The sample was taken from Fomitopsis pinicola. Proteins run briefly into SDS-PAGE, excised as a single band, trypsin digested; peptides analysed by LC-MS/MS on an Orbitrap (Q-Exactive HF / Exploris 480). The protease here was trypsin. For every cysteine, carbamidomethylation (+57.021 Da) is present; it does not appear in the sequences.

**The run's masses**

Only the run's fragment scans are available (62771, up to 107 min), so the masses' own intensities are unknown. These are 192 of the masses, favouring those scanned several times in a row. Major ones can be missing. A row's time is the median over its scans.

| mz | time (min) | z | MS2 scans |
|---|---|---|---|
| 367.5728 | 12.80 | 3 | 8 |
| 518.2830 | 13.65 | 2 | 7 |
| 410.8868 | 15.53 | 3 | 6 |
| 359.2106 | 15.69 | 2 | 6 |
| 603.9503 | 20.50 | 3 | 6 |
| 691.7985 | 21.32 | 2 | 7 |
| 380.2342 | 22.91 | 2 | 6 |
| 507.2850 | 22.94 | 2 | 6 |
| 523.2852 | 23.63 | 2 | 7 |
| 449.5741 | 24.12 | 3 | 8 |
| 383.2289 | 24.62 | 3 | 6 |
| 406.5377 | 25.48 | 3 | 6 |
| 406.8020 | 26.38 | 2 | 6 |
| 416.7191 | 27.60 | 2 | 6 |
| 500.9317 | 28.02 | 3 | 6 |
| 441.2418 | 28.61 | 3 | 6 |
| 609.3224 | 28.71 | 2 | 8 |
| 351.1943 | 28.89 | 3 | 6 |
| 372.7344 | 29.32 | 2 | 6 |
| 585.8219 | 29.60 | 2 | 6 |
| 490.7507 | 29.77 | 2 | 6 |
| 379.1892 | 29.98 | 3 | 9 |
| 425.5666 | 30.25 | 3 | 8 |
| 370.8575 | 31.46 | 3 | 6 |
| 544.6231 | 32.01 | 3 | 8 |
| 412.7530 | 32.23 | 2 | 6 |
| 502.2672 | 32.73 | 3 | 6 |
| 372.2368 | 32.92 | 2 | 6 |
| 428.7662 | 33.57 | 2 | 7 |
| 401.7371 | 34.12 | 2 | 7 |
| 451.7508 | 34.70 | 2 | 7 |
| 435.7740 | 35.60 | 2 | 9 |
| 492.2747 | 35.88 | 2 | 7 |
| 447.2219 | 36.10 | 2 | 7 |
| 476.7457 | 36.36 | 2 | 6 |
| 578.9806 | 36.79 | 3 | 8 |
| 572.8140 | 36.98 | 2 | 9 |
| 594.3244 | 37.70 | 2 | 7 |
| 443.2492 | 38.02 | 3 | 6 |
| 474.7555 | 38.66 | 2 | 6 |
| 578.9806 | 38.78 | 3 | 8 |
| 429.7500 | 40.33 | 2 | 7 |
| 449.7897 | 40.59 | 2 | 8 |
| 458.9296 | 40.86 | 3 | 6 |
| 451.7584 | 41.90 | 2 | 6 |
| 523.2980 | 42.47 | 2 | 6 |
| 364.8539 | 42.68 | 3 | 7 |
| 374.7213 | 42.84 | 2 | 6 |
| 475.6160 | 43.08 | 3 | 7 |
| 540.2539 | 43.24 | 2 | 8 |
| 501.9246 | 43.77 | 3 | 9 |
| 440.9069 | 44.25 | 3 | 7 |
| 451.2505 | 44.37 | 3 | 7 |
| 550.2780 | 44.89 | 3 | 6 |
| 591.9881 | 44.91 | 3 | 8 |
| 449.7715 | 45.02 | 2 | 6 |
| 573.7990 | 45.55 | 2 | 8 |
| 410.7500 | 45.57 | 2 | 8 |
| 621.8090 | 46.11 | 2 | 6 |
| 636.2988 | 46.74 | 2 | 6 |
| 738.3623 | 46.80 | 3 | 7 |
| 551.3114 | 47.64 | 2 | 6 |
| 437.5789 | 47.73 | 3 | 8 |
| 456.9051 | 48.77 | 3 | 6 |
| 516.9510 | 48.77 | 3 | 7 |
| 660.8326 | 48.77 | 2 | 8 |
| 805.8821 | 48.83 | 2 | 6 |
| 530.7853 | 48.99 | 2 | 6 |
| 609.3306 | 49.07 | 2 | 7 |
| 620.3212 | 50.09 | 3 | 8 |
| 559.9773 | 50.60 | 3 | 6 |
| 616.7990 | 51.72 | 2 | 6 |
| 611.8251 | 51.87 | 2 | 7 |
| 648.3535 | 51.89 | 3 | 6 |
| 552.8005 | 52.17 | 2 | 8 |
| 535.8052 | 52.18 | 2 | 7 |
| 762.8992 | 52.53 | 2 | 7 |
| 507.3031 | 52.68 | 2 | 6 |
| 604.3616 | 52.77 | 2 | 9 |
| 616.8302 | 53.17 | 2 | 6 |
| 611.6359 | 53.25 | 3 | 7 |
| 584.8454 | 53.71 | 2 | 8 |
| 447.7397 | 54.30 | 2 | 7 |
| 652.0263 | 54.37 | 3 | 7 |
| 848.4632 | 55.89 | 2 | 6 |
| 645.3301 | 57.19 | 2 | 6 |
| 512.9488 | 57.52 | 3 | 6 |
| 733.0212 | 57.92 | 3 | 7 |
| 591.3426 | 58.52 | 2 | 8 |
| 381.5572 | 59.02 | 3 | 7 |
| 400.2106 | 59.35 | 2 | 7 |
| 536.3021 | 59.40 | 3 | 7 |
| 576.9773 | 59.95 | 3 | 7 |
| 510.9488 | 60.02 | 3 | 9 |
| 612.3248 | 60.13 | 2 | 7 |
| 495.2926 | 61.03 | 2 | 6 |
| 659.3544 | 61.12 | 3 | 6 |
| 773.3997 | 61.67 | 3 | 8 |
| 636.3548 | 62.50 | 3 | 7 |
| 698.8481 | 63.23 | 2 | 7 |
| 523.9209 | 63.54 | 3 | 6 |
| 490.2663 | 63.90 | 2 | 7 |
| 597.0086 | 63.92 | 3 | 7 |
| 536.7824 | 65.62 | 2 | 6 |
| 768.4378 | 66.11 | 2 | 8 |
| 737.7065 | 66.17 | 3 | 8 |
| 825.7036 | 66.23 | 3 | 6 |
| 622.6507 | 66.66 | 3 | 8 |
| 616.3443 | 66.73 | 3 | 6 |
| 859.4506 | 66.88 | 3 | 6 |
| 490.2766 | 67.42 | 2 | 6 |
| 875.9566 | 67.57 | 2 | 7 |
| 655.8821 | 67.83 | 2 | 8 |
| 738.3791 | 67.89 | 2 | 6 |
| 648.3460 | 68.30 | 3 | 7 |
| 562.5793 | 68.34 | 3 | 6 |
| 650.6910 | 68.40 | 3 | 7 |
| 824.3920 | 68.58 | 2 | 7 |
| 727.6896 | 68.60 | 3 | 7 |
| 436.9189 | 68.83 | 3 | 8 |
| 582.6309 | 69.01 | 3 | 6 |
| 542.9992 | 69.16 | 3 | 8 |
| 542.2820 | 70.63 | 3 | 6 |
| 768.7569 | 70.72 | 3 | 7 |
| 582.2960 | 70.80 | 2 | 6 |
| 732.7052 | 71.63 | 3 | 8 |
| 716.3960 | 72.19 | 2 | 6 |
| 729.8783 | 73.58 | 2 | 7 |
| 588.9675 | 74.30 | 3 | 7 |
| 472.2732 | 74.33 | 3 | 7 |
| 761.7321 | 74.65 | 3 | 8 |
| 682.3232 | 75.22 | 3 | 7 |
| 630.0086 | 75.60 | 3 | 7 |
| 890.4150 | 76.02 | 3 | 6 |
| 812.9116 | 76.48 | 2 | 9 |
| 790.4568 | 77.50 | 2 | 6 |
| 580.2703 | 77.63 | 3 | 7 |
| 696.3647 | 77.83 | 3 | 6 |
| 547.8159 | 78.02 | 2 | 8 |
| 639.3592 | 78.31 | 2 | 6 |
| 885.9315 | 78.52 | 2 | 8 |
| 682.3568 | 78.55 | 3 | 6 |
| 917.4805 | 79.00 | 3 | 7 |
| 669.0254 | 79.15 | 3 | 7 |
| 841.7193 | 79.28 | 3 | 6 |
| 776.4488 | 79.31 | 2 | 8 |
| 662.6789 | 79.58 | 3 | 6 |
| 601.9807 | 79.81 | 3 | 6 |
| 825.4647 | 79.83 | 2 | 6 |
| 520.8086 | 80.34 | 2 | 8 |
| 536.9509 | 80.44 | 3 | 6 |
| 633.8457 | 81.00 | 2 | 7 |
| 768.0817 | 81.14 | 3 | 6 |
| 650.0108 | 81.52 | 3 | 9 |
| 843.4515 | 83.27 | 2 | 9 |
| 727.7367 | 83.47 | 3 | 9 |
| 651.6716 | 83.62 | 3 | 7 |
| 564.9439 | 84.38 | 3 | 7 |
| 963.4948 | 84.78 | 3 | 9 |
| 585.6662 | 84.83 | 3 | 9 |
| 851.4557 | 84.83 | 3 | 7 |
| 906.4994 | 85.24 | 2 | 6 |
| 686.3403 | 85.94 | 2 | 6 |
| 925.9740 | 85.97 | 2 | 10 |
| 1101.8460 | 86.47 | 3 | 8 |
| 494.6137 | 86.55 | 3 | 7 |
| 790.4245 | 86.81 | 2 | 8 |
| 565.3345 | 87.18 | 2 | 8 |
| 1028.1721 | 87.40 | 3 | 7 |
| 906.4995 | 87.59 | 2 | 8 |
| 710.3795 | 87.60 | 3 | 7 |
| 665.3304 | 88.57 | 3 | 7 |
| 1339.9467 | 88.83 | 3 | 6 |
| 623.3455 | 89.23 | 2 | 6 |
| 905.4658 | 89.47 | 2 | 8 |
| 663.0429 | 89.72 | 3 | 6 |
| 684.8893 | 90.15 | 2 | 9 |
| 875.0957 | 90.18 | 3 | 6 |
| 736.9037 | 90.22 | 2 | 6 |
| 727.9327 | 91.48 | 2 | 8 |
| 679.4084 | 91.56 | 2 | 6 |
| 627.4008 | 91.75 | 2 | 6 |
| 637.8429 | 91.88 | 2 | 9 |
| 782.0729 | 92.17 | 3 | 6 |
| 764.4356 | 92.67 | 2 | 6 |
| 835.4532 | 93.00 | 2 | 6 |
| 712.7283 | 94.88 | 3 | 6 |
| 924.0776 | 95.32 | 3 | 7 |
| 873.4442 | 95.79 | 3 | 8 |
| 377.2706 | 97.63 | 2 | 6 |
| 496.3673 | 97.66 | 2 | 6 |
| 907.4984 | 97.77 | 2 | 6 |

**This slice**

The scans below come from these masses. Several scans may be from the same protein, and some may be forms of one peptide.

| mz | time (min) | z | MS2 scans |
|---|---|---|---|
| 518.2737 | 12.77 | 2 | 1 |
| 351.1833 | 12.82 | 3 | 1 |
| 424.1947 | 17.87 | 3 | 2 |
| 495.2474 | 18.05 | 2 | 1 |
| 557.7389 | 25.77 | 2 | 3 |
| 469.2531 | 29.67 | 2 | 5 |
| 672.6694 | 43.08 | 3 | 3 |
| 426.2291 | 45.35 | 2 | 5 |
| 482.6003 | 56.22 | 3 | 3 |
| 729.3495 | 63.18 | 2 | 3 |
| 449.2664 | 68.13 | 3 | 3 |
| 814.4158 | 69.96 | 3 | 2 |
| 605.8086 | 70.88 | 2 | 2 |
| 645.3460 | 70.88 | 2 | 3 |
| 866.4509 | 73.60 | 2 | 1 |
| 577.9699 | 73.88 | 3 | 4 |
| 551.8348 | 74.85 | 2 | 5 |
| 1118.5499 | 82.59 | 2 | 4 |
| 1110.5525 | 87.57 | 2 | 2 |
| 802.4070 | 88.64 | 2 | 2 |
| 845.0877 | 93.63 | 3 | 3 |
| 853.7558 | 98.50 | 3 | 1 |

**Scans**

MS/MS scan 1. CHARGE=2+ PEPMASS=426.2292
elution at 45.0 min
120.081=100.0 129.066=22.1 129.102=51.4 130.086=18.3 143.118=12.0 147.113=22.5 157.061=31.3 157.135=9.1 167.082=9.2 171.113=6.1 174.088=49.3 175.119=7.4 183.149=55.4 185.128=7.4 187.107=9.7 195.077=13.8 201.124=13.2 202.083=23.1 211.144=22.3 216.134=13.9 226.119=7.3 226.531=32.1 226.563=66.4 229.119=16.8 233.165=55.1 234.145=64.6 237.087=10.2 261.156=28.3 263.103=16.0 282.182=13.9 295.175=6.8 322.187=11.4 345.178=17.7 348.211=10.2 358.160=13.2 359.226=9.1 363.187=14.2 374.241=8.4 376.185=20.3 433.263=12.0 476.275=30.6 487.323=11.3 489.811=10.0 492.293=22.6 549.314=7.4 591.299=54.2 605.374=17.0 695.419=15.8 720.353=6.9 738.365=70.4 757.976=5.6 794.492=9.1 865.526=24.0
Fragment annotation:
- y1, 147.113
- y2, 234.145
- y3, 363.187
- y4, 476.275
- y5, 591.299
- y6, 738.365
- b2, 261.156
- b3, 376.185
- y1-H2O, 129.102
- y1-NH3, 130.086
- y2-H2O, 216.134
- y3-H2O, 345.178
- y6-H2O, 720.353
- a2, 233.165
- DL-CO internal, 201.124
- DL internal, 229.119
- FD internal, 263.103
- DLE internal, 358.160
- F immonium, 120.081
Putative peptide: IFDLESK
Probability: 95%
Protein: Uncharacterized protein (FOMPIDRAFT_1045684, S8FV45, Fomitopsis schrenkii)
Probably mixed in: NSPLAVAHLINK [z=3] - b2 202.083, y3 374.241, y4 487.323, y6 695.419, y7 794.492, y8 865.526

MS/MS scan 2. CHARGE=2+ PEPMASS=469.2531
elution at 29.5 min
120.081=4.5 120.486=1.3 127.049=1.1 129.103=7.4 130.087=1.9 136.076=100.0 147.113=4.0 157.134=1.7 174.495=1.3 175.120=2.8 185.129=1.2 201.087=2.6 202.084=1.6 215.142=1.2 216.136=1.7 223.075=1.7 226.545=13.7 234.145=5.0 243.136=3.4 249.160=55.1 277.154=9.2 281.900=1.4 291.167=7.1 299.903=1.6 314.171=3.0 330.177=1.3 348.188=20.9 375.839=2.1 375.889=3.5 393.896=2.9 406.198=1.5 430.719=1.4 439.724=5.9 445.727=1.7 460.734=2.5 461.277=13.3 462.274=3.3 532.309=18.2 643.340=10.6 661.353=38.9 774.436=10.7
Fragment annotation:
- y1, 147.113
- y2, 234.145
- y3, 291.167
- y4, 348.188
- y5, 461.277
- y6, 532.309
- y7, 661.353
- y8, 774.436
- b2, 277.154
- b3, 406.198
- y1-H2O, 129.103
- y1-NH3, 130.087
- y2-H2O, 216.136
- y4-H2O, 330.177
- y7-H2O, 643.340
- a2, 249.160
- AI-CO internal, 157.134
- AI internal, 185.129
- EA internal, 201.087
- GGS internal, 202.084
- LE internal, 243.136
- LEA internal, 314.171
- Y immonium, 136.076
Putative peptide: YLEAIGGSK
Probability: 99%
Protein: Superoxide dismutase (FOMPIDRAFT_1025222, S8F5D8, Fomitopsis schrenkii)

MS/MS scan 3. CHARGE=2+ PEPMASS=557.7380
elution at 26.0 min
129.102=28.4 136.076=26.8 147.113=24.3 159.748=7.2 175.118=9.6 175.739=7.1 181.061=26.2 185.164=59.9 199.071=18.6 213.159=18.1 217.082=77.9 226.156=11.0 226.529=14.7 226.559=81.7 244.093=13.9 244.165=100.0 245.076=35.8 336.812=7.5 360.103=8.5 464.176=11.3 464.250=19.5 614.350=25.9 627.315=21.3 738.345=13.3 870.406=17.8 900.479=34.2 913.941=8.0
Fragment annotation:
- y1, 147.113
- y2, 244.165
- y4, 464.250
- y5, 627.315
- y7, 870.406
- b2, 245.076
- b3, 360.103
- y1-H2O, 129.102
- y2-H2O, 226.156
- y6-NH3, 738.345
- a2, 217.082
- DQ internal, 244.093
- DQYG internal, 464.176
- Y immonium, 136.076
Putative peptide: DEDQYGYPK
Probability: 99%
Protein: Uncharacterized protein (FOMPIDRAFT_1045684, S8FV45, Fomitopsis schrenkii)

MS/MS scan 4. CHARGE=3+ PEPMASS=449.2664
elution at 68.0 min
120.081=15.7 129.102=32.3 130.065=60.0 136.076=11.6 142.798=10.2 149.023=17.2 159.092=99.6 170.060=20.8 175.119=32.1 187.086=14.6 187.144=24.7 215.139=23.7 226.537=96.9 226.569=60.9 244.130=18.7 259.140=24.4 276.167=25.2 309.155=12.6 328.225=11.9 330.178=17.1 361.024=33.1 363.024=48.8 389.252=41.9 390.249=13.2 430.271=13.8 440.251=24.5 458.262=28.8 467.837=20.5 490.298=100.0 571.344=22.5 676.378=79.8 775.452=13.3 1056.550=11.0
Fragment annotation:
- y1, 175.119
- y2, 276.167
- y3, 389.252
- y4, 490.298
- y5, 676.378
- y6, 775.452
- b2, 244.130
- b4, 458.262
- b5, 571.344
- y2-NH3, 259.140
- y5-NH3++, 330.178
- b4-H2O, 440.251
- TI-CO internal, 187.144
- TI internal, 215.139
- TII internal, 328.225
- W immonium, 159.092
Putative peptide: DKTIIVWTLTR
Probability: 99%
Protein: Uncharacterized protein (FOMPIDRAFT_1045684, S8FV45, Fomitopsis schrenkii)

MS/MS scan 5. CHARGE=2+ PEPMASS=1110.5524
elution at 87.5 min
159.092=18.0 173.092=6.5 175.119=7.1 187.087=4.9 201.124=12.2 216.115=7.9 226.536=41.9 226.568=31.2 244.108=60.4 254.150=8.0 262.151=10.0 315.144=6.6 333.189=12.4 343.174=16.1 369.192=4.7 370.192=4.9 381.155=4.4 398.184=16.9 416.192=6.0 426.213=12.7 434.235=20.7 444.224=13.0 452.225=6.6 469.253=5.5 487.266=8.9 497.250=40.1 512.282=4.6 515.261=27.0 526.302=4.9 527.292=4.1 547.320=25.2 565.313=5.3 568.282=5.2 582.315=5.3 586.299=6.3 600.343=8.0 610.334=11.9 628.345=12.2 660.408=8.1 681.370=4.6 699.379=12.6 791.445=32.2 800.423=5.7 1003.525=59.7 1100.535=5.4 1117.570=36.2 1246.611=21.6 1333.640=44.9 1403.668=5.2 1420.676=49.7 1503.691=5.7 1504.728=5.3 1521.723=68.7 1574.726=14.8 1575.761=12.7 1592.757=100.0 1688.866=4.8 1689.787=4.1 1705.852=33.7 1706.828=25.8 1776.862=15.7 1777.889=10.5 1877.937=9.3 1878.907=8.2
Fragment annotation:
- y1, 175.119
- y2, 262.151
- y3, 333.189
- y4, 434.235
- y5, 547.320
- y6, 660.408
- y7, 791.445
- y9, 1003.525
- y10, 1117.570
- y11, 1246.611
- y12, 1333.640
- y13, 1420.676
- y14, 1521.723
- y15, 1592.757
- y16, 1705.852
- y18, 1877.937
- b2, 244.108
- b3, 343.174
- b4, 444.224
- b5, 515.261
- b6, 628.345
- b7, 699.379
- b8, 800.423
- y10-NH3, 1100.535
- b4-H2O, 426.213
- b5-H2O, 497.250
- b6-H2O, 610.334
- b7-H2O, 681.370
- a2, 216.115
- a5, 487.266
- TA internal, 173.092
- VT internal, 201.124
- W immonium, 159.092
Putative peptide: GWVTAIATSSENPDMILTASR
Probability: 99%
Protein: Uncharacterized protein (FOMPIDRAFT_1045684, S8FV45, Fomitopsis schrenkii)

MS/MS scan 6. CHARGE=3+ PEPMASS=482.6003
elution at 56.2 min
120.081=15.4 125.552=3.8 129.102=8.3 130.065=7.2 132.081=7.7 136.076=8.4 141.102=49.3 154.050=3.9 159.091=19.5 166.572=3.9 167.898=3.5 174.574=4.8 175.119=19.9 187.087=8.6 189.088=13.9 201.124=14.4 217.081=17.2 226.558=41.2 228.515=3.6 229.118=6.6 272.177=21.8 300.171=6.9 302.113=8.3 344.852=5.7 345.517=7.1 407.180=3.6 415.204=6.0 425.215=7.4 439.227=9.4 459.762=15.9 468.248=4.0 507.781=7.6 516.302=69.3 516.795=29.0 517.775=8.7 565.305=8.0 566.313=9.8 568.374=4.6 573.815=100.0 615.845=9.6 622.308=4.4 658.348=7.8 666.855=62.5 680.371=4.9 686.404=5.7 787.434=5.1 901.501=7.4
Fragment annotation:
- y1, 175.119
- y8++, 459.762
- y9++, 516.302
- y10++, 573.815
- y11++, 666.855
- b2, 300.171
- y10-NH3++, 565.305
- a2, 272.177
- DL-CO internal, 201.124
- DL internal, 229.118
- WD internal, 302.113
- W immonium, 159.091
Putative peptide: LWDLNTGLTTRR
Probability: 90%
Protein: Uncharacterized protein (FOMPIDRAFT_1045684, S8FV45, Fomitopsis schrenkii)

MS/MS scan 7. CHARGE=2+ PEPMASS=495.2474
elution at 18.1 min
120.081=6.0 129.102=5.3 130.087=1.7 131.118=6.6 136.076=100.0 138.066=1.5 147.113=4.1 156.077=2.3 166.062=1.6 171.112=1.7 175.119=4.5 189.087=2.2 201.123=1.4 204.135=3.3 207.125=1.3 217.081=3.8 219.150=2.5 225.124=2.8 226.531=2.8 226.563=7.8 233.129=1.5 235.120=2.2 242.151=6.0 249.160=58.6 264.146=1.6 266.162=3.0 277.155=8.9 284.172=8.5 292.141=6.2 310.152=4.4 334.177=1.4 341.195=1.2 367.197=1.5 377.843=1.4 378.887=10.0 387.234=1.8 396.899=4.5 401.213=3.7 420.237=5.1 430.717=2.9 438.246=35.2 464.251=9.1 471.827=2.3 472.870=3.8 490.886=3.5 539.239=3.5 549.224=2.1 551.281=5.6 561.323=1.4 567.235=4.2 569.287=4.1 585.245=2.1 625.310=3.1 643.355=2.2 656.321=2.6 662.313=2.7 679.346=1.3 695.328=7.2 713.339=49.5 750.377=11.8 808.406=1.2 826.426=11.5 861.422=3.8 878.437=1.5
Fragment annotation:
- y1, 147.113
- y2, 284.172
- y3, 341.195
- y4, 438.246
- y5, 569.287
- y6, 656.321
- y7, 713.339
- y8, 826.426
- b2, 277.155
- b3, 334.177
- y1-H2O, 129.102
- y1-NH3, 130.087
- y2-H2O, 266.162
- y4-H2O, 420.237
- y7-H2O, 695.328
- a2, 249.160
- LG internal, 171.112
- PGH internal, 292.141
- Y immonium, 136.076
Putative peptide: YLGSMPGHK
Probability: 99%
Protein: Uncharacterized protein (FOMPIDRAFT_1045684, S8FV45, Fomitopsis schrenkii)

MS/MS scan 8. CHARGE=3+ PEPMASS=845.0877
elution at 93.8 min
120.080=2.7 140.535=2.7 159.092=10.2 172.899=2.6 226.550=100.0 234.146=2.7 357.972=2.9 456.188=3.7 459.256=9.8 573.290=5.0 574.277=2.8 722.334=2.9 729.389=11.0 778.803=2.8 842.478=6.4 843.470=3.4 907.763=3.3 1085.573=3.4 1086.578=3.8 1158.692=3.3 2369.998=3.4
Fragment annotation:
- y2, 234.146
- y4, 459.256
- y5, 573.290
- y7, 729.389
- y8, 842.478
- y10, 1085.573
- F immonium, 120.080
- W immonium, 159.092
- y10 isotope, 1086.578
Putative peptide: EFNTVTAGIQGSGWGWLGVNPQSK
Probability: 90%
Protein: Superoxide dismutase (FOMPIDRAFT_1025222, S8F5D8, Fomitopsis schrenkii)

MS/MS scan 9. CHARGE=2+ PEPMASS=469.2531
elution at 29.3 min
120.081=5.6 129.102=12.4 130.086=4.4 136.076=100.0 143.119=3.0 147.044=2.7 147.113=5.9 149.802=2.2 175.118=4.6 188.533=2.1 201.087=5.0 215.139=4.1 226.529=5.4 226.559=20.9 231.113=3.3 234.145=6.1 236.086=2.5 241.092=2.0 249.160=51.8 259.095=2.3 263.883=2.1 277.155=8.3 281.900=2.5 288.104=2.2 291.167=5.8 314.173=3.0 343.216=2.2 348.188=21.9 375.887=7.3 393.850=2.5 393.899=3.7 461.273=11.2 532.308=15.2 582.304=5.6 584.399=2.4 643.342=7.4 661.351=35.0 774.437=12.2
The same precursor as scan 2 and at about the same time. The peaks in common include scan 2's y1, y2, y3, y4, y5, y6, y7 and y8.
Fragment annotation:
- y1, 147.113
- y2, 234.145
- y3, 291.167
- y4, 348.188
- y5, 461.273
- y6, 532.308
- y7, 661.351
- y8, 774.437
- b2, 277.155
- y1-H2O, 129.102
- y1-NH3, 130.086
- y7-H2O, 643.342
- a2, 249.160
- EA internal, 201.087
- LEA internal, 314.173
- Y immonium, 136.076
Putative peptide: YLEAIGGSK
Probability: 99%
Protein: Superoxide dismutase (FOMPIDRAFT_1025222, S8F5D8, Fomitopsis schrenkii)

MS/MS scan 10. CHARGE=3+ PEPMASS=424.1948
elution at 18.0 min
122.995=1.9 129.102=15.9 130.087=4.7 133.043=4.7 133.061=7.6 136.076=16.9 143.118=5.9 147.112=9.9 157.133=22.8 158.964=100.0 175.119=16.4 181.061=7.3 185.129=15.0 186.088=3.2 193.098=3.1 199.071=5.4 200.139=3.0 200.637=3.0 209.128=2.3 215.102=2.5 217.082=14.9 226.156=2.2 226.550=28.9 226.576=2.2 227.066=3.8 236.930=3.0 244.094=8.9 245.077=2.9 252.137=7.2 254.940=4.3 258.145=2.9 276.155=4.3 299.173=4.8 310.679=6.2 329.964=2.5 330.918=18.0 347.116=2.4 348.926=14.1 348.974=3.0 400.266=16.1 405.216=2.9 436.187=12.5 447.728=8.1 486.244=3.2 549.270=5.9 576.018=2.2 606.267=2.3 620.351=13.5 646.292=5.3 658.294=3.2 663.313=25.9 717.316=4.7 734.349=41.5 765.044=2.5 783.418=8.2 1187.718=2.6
Relative to scan 3, the neutral mass is about 156.10 Da heavier. The peaks in common include scan 3's b2. Shifted by that mass: scan 3's y2 to 400.266 (y3 here), y4 to 620.351 (y5 here), y5 to 783.418 (y6 here).
Fragment annotation:
- y1, 175.119
- y3, 400.266
- y3++, 200.637
- y5, 620.351
- y5++, 310.679
- y6, 783.418
- b2, 245.077
- y7-NH3++, 447.728
- b2-H2O, 227.066
- a2, 217.082
- Y immonium, 136.076
Putative peptide: DEDQYGYPKR
Probability: 99%
Protein: Uncharacterized protein (FOMPIDRAFT_1045684, S8FV45, Fomitopsis schrenkii)

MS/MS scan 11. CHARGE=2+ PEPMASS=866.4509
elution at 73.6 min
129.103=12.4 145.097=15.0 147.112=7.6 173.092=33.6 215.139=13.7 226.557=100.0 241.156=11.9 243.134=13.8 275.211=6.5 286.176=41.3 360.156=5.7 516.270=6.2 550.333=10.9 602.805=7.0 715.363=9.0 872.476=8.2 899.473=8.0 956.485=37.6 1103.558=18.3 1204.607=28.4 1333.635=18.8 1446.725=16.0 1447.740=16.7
Fragment annotation:
- y1, 147.112
- y2, 275.211
- y4, 550.333
- y7, 899.473
- y8, 956.485
- y9, 1103.558
- y10, 1204.607
- y10++, 602.805
- y11, 1333.635
- y12, 1446.725
- b2, 173.092
- b3, 286.176
- y1-H2O, 129.103
- y12-NH3++, 715.363
- a2, 145.097
- LE-CO internal, 215.139
- LE internal, 243.134
- y12 isotope, 1447.740
Putative peptide: TAILETFGSFDQFKK
Probability: 99%
Protein: Superoxide dismutase (FOMPIDRAFT_1025222, S8F5D8, Fomitopsis schrenkii)

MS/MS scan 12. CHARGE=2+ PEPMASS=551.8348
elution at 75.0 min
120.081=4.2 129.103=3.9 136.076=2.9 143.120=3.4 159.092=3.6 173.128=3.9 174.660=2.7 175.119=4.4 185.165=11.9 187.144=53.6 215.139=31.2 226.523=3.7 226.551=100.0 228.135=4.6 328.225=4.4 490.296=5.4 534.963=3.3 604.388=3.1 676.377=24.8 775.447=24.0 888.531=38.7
Against scan 4, this peptide measures about 243.12 Da lighter. Shared peaks include that scan's y1, y4, y5 and y6. Shifted by that mass: that scan's b4 to 215.139 (b2 here), b5 to 328.225 (b3 here).
Fragment annotation:
- y1, 175.119
- y4, 490.296
- y5, 676.377
- y6, 775.447
- y7, 888.531
- b2, 215.139
- b3, 328.225
- a2, 187.144
- W immonium, 159.092
Putative peptide: TIIVWTLTR
Probability: 99%
Protein: Uncharacterized protein (FOMPIDRAFT_1045684, S8FV45, Fomitopsis schrenkii)

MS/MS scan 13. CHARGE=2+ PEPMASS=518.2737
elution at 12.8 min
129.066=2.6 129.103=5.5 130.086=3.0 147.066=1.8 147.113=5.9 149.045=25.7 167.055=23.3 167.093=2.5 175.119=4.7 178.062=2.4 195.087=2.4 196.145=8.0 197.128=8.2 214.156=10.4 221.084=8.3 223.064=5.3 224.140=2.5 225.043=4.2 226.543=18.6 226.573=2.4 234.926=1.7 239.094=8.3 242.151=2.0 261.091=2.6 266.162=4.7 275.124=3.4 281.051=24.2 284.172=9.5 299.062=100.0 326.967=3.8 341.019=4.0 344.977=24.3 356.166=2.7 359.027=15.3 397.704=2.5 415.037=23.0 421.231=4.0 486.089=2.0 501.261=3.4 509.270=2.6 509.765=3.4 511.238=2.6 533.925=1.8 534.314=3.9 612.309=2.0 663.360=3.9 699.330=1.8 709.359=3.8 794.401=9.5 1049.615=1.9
Fragment annotation:
- y1, 147.113
- y2, 284.172
- y3, 421.231
- y4, 534.314
- y5, 663.360
- y6, 794.401
- y6++, 397.704
- b2, 242.151
- y1-H2O, 129.103
- y1-NH3, 130.086
- y2-H2O, 266.162
- b2-H2O, 224.140
- b3-NH3, 356.166
- a2, 214.156
- precursor-H2O++, 509.270
- precursor-NH3++, 509.765
Putative peptide: QIMELHHK
Probability: 99%
Protein: Superoxide dismutase (FOMPIDRAFT_1025222, S8F5D8, Fomitopsis schrenkii)

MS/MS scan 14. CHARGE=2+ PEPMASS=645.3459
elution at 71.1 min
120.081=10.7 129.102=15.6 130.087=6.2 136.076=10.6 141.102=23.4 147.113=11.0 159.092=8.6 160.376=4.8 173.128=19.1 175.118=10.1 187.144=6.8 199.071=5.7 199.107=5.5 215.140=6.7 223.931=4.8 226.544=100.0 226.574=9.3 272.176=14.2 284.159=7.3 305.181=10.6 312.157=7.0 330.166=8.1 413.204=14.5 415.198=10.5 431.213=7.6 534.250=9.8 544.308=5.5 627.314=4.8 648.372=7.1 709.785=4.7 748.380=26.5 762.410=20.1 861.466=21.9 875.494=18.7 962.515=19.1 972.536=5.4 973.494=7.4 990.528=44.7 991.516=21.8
Fragment annotation:
- y1, 175.118
- y6, 648.372
- y7, 762.410
- y8, 875.494
- y9, 990.528
- b3, 415.198
- y9-NH3, 973.494
- a2, 272.176
- W immonium, 159.092
Putative peptide: LWDLNTGLTTR
Probability: 99%
Protein: Uncharacterized protein (FOMPIDRAFT_1045684, S8FV45, Fomitopsis schrenkii)

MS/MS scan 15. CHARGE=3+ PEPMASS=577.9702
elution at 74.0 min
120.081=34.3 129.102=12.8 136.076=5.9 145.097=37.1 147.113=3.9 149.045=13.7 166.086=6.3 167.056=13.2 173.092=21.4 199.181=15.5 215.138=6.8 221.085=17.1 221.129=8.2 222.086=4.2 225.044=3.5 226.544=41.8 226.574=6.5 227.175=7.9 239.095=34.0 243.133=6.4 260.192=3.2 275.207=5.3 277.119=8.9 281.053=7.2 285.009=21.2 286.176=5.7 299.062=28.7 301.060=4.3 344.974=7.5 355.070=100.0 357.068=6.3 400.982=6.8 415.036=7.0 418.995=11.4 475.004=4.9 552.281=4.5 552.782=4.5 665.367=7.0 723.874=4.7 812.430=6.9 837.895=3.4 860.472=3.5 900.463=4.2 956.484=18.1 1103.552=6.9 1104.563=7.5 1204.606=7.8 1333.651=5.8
Same neutral mass as scan 11, in a different charge state and at about the same time. Shared peaks include scan 11's b2, b3, y1, y2, y8, y9, y10 and y11.
Fragment annotation:
- y1, 147.113
- y2, 275.207
- y5, 665.367
- y6, 812.430
- y8, 956.484
- y9, 1103.552
- y9++, 552.281
- y10, 1204.606
- y11, 1333.651
- y12++, 723.874
- b2, 173.092
- b3, 286.176
- y1-H2O, 129.102
- a2, 145.097
- F immonium, 120.081
- y9++ isotope, 552.782
- y9 isotope, 1104.563
Putative peptide: TAILETFGSFDQFKK
Probability: 99%
Protein: Superoxide dismutase (FOMPIDRAFT_1025222, S8F5D8, Fomitopsis schrenkii)

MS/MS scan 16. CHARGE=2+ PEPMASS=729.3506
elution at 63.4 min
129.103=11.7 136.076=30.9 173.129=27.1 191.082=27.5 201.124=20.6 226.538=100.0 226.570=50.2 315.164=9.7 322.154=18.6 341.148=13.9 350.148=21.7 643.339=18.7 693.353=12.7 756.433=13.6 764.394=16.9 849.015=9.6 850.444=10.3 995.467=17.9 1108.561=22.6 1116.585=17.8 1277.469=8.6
Fragment annotation:
- y6, 693.353
- y7, 764.394
- y9, 995.467
- y10, 1108.561
- b2, 350.148
- y1-H2O, 129.103
- a2, 322.154
- AATA internal, 315.164
- Y immonium, 136.076
Putative peptide: YWLCAATATCIK
Probability: 90%
Protein: Uncharacterized protein (FOMPIDRAFT_1045684, S8FV45, Fomitopsis schrenkii)

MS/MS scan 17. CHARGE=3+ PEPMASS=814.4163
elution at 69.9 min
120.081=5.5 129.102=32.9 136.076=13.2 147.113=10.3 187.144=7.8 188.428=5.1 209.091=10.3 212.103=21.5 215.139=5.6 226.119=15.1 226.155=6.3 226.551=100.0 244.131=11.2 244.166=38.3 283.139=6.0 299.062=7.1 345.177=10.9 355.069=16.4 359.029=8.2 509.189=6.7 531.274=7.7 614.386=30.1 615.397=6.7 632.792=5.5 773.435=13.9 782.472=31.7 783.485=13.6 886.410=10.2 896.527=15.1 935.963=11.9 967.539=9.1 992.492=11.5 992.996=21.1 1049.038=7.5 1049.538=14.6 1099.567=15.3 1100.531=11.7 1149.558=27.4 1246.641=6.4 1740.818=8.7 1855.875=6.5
Fragment annotation:
- y1, 147.113
- y2, 244.166
- y14++, 886.410
- y15++, 935.963
- y16++, 992.492
- y17++, 1049.038
- y18++, 1099.567
- b2, 244.131
- b3, 345.177
- y1-H2O, 129.102
- y2-H2O, 226.155
- b2-H2O, 226.119
- Y immonium, 136.076
- y16++ isotope, 992.996
- y17++ isotope, 1049.538
Putative peptide: DKTIIVWTLTRDEDQYGYPK
Probability: 90%
Protein: Uncharacterized protein (FOMPIDRAFT_1045684, S8FV45, Fomitopsis schrenkii)
Probably mixed in: GDRFALISSSDPNLANPAPGITVK [z=3] - y6 614.386, b7 773.435, y9 896.527, b11 1149.558

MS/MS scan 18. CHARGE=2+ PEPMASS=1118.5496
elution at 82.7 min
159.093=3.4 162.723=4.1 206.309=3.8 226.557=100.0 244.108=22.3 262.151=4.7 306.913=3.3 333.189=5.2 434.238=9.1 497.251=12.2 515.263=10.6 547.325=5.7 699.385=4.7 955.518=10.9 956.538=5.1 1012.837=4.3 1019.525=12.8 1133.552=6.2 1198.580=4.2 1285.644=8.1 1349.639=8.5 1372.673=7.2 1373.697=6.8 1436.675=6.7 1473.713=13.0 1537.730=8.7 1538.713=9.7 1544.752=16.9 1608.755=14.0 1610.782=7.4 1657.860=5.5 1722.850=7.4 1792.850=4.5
Against scan 5, this peptide measures about 15.99 Da heavier. Shared peaks include that scan's b2, b5, b7, y2, y3, y4 and y5. Shifted by that mass: that scan's y9 to 1019.525, y10 to 1133.552, y12 to 1349.639, y13 to 1436.675, y14 to 1537.730.
Fragment annotation:
- y2, 262.151
- y3, 333.189
- y4, 434.238
- y5, 547.325
- y9, 1019.525
- y10, 1133.552
- y12, 1349.639
- y13, 1436.675
- y14, 1537.730
- y15, 1608.755
- b2, 244.108
- b5, 515.263
- b7, 699.385
- y9-CH4SO, 955.518
- y12-CH4SO, 1285.644
- y13-CH4SO, 1372.673
- y15-CH4SO, 1544.752
- b5-H2O, 497.251
- W immonium, 159.093
Putative peptide: GWVTAIATSSENPDM[Oxidation]ILTASR
Probability: 99%
Protein: Uncharacterized protein (FOMPIDRAFT_1045684, S8FV45, Fomitopsis schrenkii)

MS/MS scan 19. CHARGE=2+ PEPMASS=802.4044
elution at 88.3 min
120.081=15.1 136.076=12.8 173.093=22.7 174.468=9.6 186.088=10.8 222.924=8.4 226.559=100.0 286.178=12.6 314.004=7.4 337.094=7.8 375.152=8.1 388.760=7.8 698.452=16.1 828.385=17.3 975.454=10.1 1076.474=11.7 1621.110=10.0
Compared with scan 11, this peptide measures about 128.09 Da lighter. Recurring here: scan 11's b2 and b3. Shifted by that mass: scan 11's y8 to 828.385 (y7 here), y9 to 975.454 (y8 here).
Fragment annotation:
- y7, 828.385
- y8, 975.454
- b2, 173.093
- b3, 286.178
- F immonium, 120.081
Putative peptide: TAILETFGSFDQFK
Probability: 90%
Protein: Superoxide dismutase (FOMPIDRAFT_1025222, S8F5D8, Fomitopsis schrenkii)

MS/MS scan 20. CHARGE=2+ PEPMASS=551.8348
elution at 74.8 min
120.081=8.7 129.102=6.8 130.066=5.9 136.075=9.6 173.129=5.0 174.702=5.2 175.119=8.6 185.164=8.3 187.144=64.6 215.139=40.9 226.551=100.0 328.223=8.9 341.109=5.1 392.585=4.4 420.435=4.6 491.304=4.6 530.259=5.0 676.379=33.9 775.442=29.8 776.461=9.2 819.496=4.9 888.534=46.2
The same precursor as scan 12 and at about the same time. Shared peaks include scan 12's b2, b3, y1, y5, y6 and y7.
Fragment annotation:
- y1, 175.119
- y5, 676.379
- y6, 775.442
- y7, 888.534
- b2, 215.139
- b3, 328.223
- a2, 187.144
Putative peptide: TIIVWTLTR
Probability: 99%
Protein: Uncharacterized protein (FOMPIDRAFT_1045684, S8FV45, Fomitopsis schrenkii)

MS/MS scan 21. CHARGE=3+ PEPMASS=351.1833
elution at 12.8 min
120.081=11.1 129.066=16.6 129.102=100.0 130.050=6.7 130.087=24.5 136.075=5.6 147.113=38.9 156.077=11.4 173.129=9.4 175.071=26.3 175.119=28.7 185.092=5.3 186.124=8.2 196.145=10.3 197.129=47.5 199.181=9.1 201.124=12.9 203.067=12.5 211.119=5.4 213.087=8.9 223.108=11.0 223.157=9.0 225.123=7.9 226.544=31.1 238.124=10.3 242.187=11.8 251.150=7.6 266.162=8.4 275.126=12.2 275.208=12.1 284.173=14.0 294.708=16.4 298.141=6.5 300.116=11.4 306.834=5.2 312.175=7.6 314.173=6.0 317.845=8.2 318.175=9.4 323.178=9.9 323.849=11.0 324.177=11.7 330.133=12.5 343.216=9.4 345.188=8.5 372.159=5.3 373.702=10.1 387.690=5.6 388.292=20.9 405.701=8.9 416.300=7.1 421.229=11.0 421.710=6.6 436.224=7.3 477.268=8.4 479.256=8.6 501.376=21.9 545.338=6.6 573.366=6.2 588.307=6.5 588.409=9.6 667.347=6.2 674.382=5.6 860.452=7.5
Relative to scan 13, the neutral mass is about 16.00 Da heavier. Shared peaks include scan 13's y1, y2 and y3. Moved by the same mass, divided by the ion's charge: scan 13's y6++ to 405.701.
Fragment annotation:
- y1, 147.113
- y2, 284.173
- y3, 421.229
- y3++, 211.119
- y6++, 405.701
- y1-H2O, 129.102
- y1-NH3, 130.087
- y2-H2O, 266.162
- y5-H2O++, 323.178
- y6-CH4SO++, 373.702
- b2-NH3, 225.123
- b3-NH3, 372.159
Putative peptide: QIM[Oxidation]ELHHK
Probability: 99%
Protein: Superoxide dismutase (FOMPIDRAFT_1025222, S8F5D8, Fomitopsis schrenkii)

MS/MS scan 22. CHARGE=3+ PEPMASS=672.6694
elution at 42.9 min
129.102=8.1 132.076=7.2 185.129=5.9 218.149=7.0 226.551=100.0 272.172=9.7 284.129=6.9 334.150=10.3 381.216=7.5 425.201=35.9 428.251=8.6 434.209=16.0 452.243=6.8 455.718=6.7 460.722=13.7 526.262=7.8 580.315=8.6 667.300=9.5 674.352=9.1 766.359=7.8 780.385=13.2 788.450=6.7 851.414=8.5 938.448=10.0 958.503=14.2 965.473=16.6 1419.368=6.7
Fragment annotation:
- y2, 218.149
- y3, 381.216
- y4, 452.243
- y5, 580.315
- y7, 780.385
- y8, 851.414
- y9, 965.473
- b5, 667.300
- b5++, 334.150
- b6, 766.359
- b7++, 434.209
- b8, 938.448
- b9++, 526.262
- y1-H2O, 129.102
- b7-H2O++, 425.201
- b8-H2O++, 460.722
- AL internal, 185.129
Putative peptide: HHQTYVTALNAAEQAYAK
Probability: 99%
Protein: Superoxide dismutase (FOMPIDRAFT_1025222, S8F5D8, Fomitopsis schrenkii)

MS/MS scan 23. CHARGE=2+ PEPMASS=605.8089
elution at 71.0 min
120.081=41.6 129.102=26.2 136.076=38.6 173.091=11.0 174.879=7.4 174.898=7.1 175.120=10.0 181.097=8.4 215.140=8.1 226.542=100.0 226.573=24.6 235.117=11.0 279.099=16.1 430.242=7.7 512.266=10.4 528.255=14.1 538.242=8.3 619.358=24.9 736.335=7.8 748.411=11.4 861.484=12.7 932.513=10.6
Fragment annotation:
- y1, 175.120
- y5, 619.358
- y6, 748.411
- y7, 861.484
- y8, 932.513
- b2, 279.099
- F immonium, 120.081
- Y immonium, 136.076
Putative peptide: YDALEPFISR
Probability: 99%
Protein: Superoxide dismutase (FOMPIDRAFT_1025222, S8F5D8, Fomitopsis schrenkii)

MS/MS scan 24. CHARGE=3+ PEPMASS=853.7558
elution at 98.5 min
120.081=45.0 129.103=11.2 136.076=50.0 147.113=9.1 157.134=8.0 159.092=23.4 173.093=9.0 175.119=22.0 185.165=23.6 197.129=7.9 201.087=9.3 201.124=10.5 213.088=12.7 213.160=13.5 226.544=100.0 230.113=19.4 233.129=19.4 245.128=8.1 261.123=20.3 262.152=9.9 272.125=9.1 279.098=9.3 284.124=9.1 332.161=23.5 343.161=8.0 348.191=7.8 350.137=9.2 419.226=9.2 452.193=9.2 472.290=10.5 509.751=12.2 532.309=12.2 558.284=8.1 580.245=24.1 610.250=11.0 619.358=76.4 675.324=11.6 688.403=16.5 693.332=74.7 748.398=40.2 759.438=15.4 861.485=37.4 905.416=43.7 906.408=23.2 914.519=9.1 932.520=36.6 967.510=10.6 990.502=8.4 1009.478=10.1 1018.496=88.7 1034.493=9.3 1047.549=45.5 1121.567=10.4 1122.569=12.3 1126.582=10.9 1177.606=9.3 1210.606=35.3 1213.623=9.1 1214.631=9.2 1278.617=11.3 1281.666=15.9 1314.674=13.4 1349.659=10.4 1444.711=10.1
Against scan 23, this peptide measures about 1348.64 Da heavier. Recurring here: that scan's y1, y5, y6, y7 and y8.
Fragment annotation:
- y1, 175.119
- y2, 262.152
- y5, 619.358
- y6, 748.398
- y7, 861.485
- y8, 932.520
- y9, 1047.549
- y10, 1210.606
- y11, 1281.666
- y12, 1444.711
- y17++, 990.502
- b4, 452.193
- b5, 580.245
- b6, 693.332
- b8, 905.416
- b9, 1018.496
- b9++, 509.751
- b10++, 558.284
- b11, 1278.617
- b12, 1349.659
- b12++, 675.324
- y2-NH3, 245.128
- y8-H2O, 914.519
- IS internal, 201.124
- PD internal, 213.088
- PY-CO internal, 233.129
- PY internal, 261.123
- YD internal, 279.098
- PYA internal, 332.161
- FIS internal, 348.191
- AYD internal, 350.137
- PYAYD internal, 610.250
- F immonium, 120.081
- Y immonium, 136.076
Putative peptide: [Acetyl]-SGQHQLPDLPYAYDALEPFISR
Probability: 99%
Protein: Superoxide dismutase (FOMPIDRAFT_1025222, S8F5D8, Fomitopsis schrenkii)

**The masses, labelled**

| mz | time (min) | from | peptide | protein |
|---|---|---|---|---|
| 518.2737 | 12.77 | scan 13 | QIMELHHK | Superoxide dismutase (S8F5D8) |
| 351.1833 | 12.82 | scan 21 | QIM[Oxidation]ELHHK | Superoxide dismutase (S8F5D8) |
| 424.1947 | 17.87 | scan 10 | DEDQYGYPKR | Uncharacterized protein (S8FV45) |
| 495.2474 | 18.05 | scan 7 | YLGSMPGHK | Uncharacterized protein (S8FV45) |
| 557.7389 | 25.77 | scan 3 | DEDQYGYPK | Uncharacterized protein (S8FV45) |
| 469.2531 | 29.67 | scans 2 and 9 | YLEAIGGSK | Superoxide dismutase (S8F5D8) |
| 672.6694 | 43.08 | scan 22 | HHQTYVTALNAAEQAYAK | Superoxide dismutase (S8F5D8) |
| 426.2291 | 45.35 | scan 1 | IFDLESK | Uncharacterized protein (S8FV45) |
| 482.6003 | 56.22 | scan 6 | LWDLNTGLTTRR | Uncharacterized protein (S8FV45) |
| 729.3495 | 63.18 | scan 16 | YWLCAATATCIK | Uncharacterized protein (S8FV45) |
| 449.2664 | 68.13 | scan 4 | DKTIIVWTLTR | Uncharacterized protein (S8FV45) |
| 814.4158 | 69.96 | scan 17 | DKTIIVWTLTRDEDQYGYPK | Uncharacterized protein (S8FV45) |
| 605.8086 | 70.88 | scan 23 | YDALEPFISR | Superoxide dismutase (S8F5D8) |
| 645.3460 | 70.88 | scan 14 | LWDLNTGLTTR | Uncharacterized protein (S8FV45) |
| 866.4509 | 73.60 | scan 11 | TAILETFGSFDQFKK | Superoxide dismutase (S8F5D8) |
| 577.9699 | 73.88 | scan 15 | TAILETFGSFDQFKK | Superoxide dismutase (S8F5D8) |
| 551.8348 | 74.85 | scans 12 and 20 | TIIVWTLTR | Uncharacterized protein (S8FV45) |
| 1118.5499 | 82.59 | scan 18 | GWVTAIATSSENPDM[Oxidation]ILTASR | Uncharacterized protein (S8FV45) |
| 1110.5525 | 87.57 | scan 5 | GWVTAIATSSENPDMILTASR | Uncharacterized protein (S8FV45) |
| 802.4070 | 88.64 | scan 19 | TAILETFGSFDQFK | Superoxide dismutase (S8F5D8) |
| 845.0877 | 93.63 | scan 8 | EFNTVTAGIQGSGWGWLGVNPQSK | Superoxide dismutase (S8F5D8) |
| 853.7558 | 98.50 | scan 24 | [Acetyl]-SGQHQLPDLPYAYDALEPFISR | Superoxide dismutase (S8F5D8) |

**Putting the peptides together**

- Scans 1, 3, 4, 5, 6, 7, 10, 12, 14, 16, 17, 18 and 20: 11 peptides of Uncharacterized protein (FOMPIDRAFT_1045684, S8FV45, Fomitopsis schrenkii). These scans cover residues 6-56, 88-99 and 245-263 of its 312 residues.
- Scans 2, 8, 9, 11, 13, 15, 19, 21, 22, 23 and 24: 8 peptides of Superoxide dismutase (FOMPIDRAFT_1025222, S8F5D8, Fomitopsis schrenkii). These scans cover residues 2-31, 33-50, 102-140 and 197-205 of its 206 residues.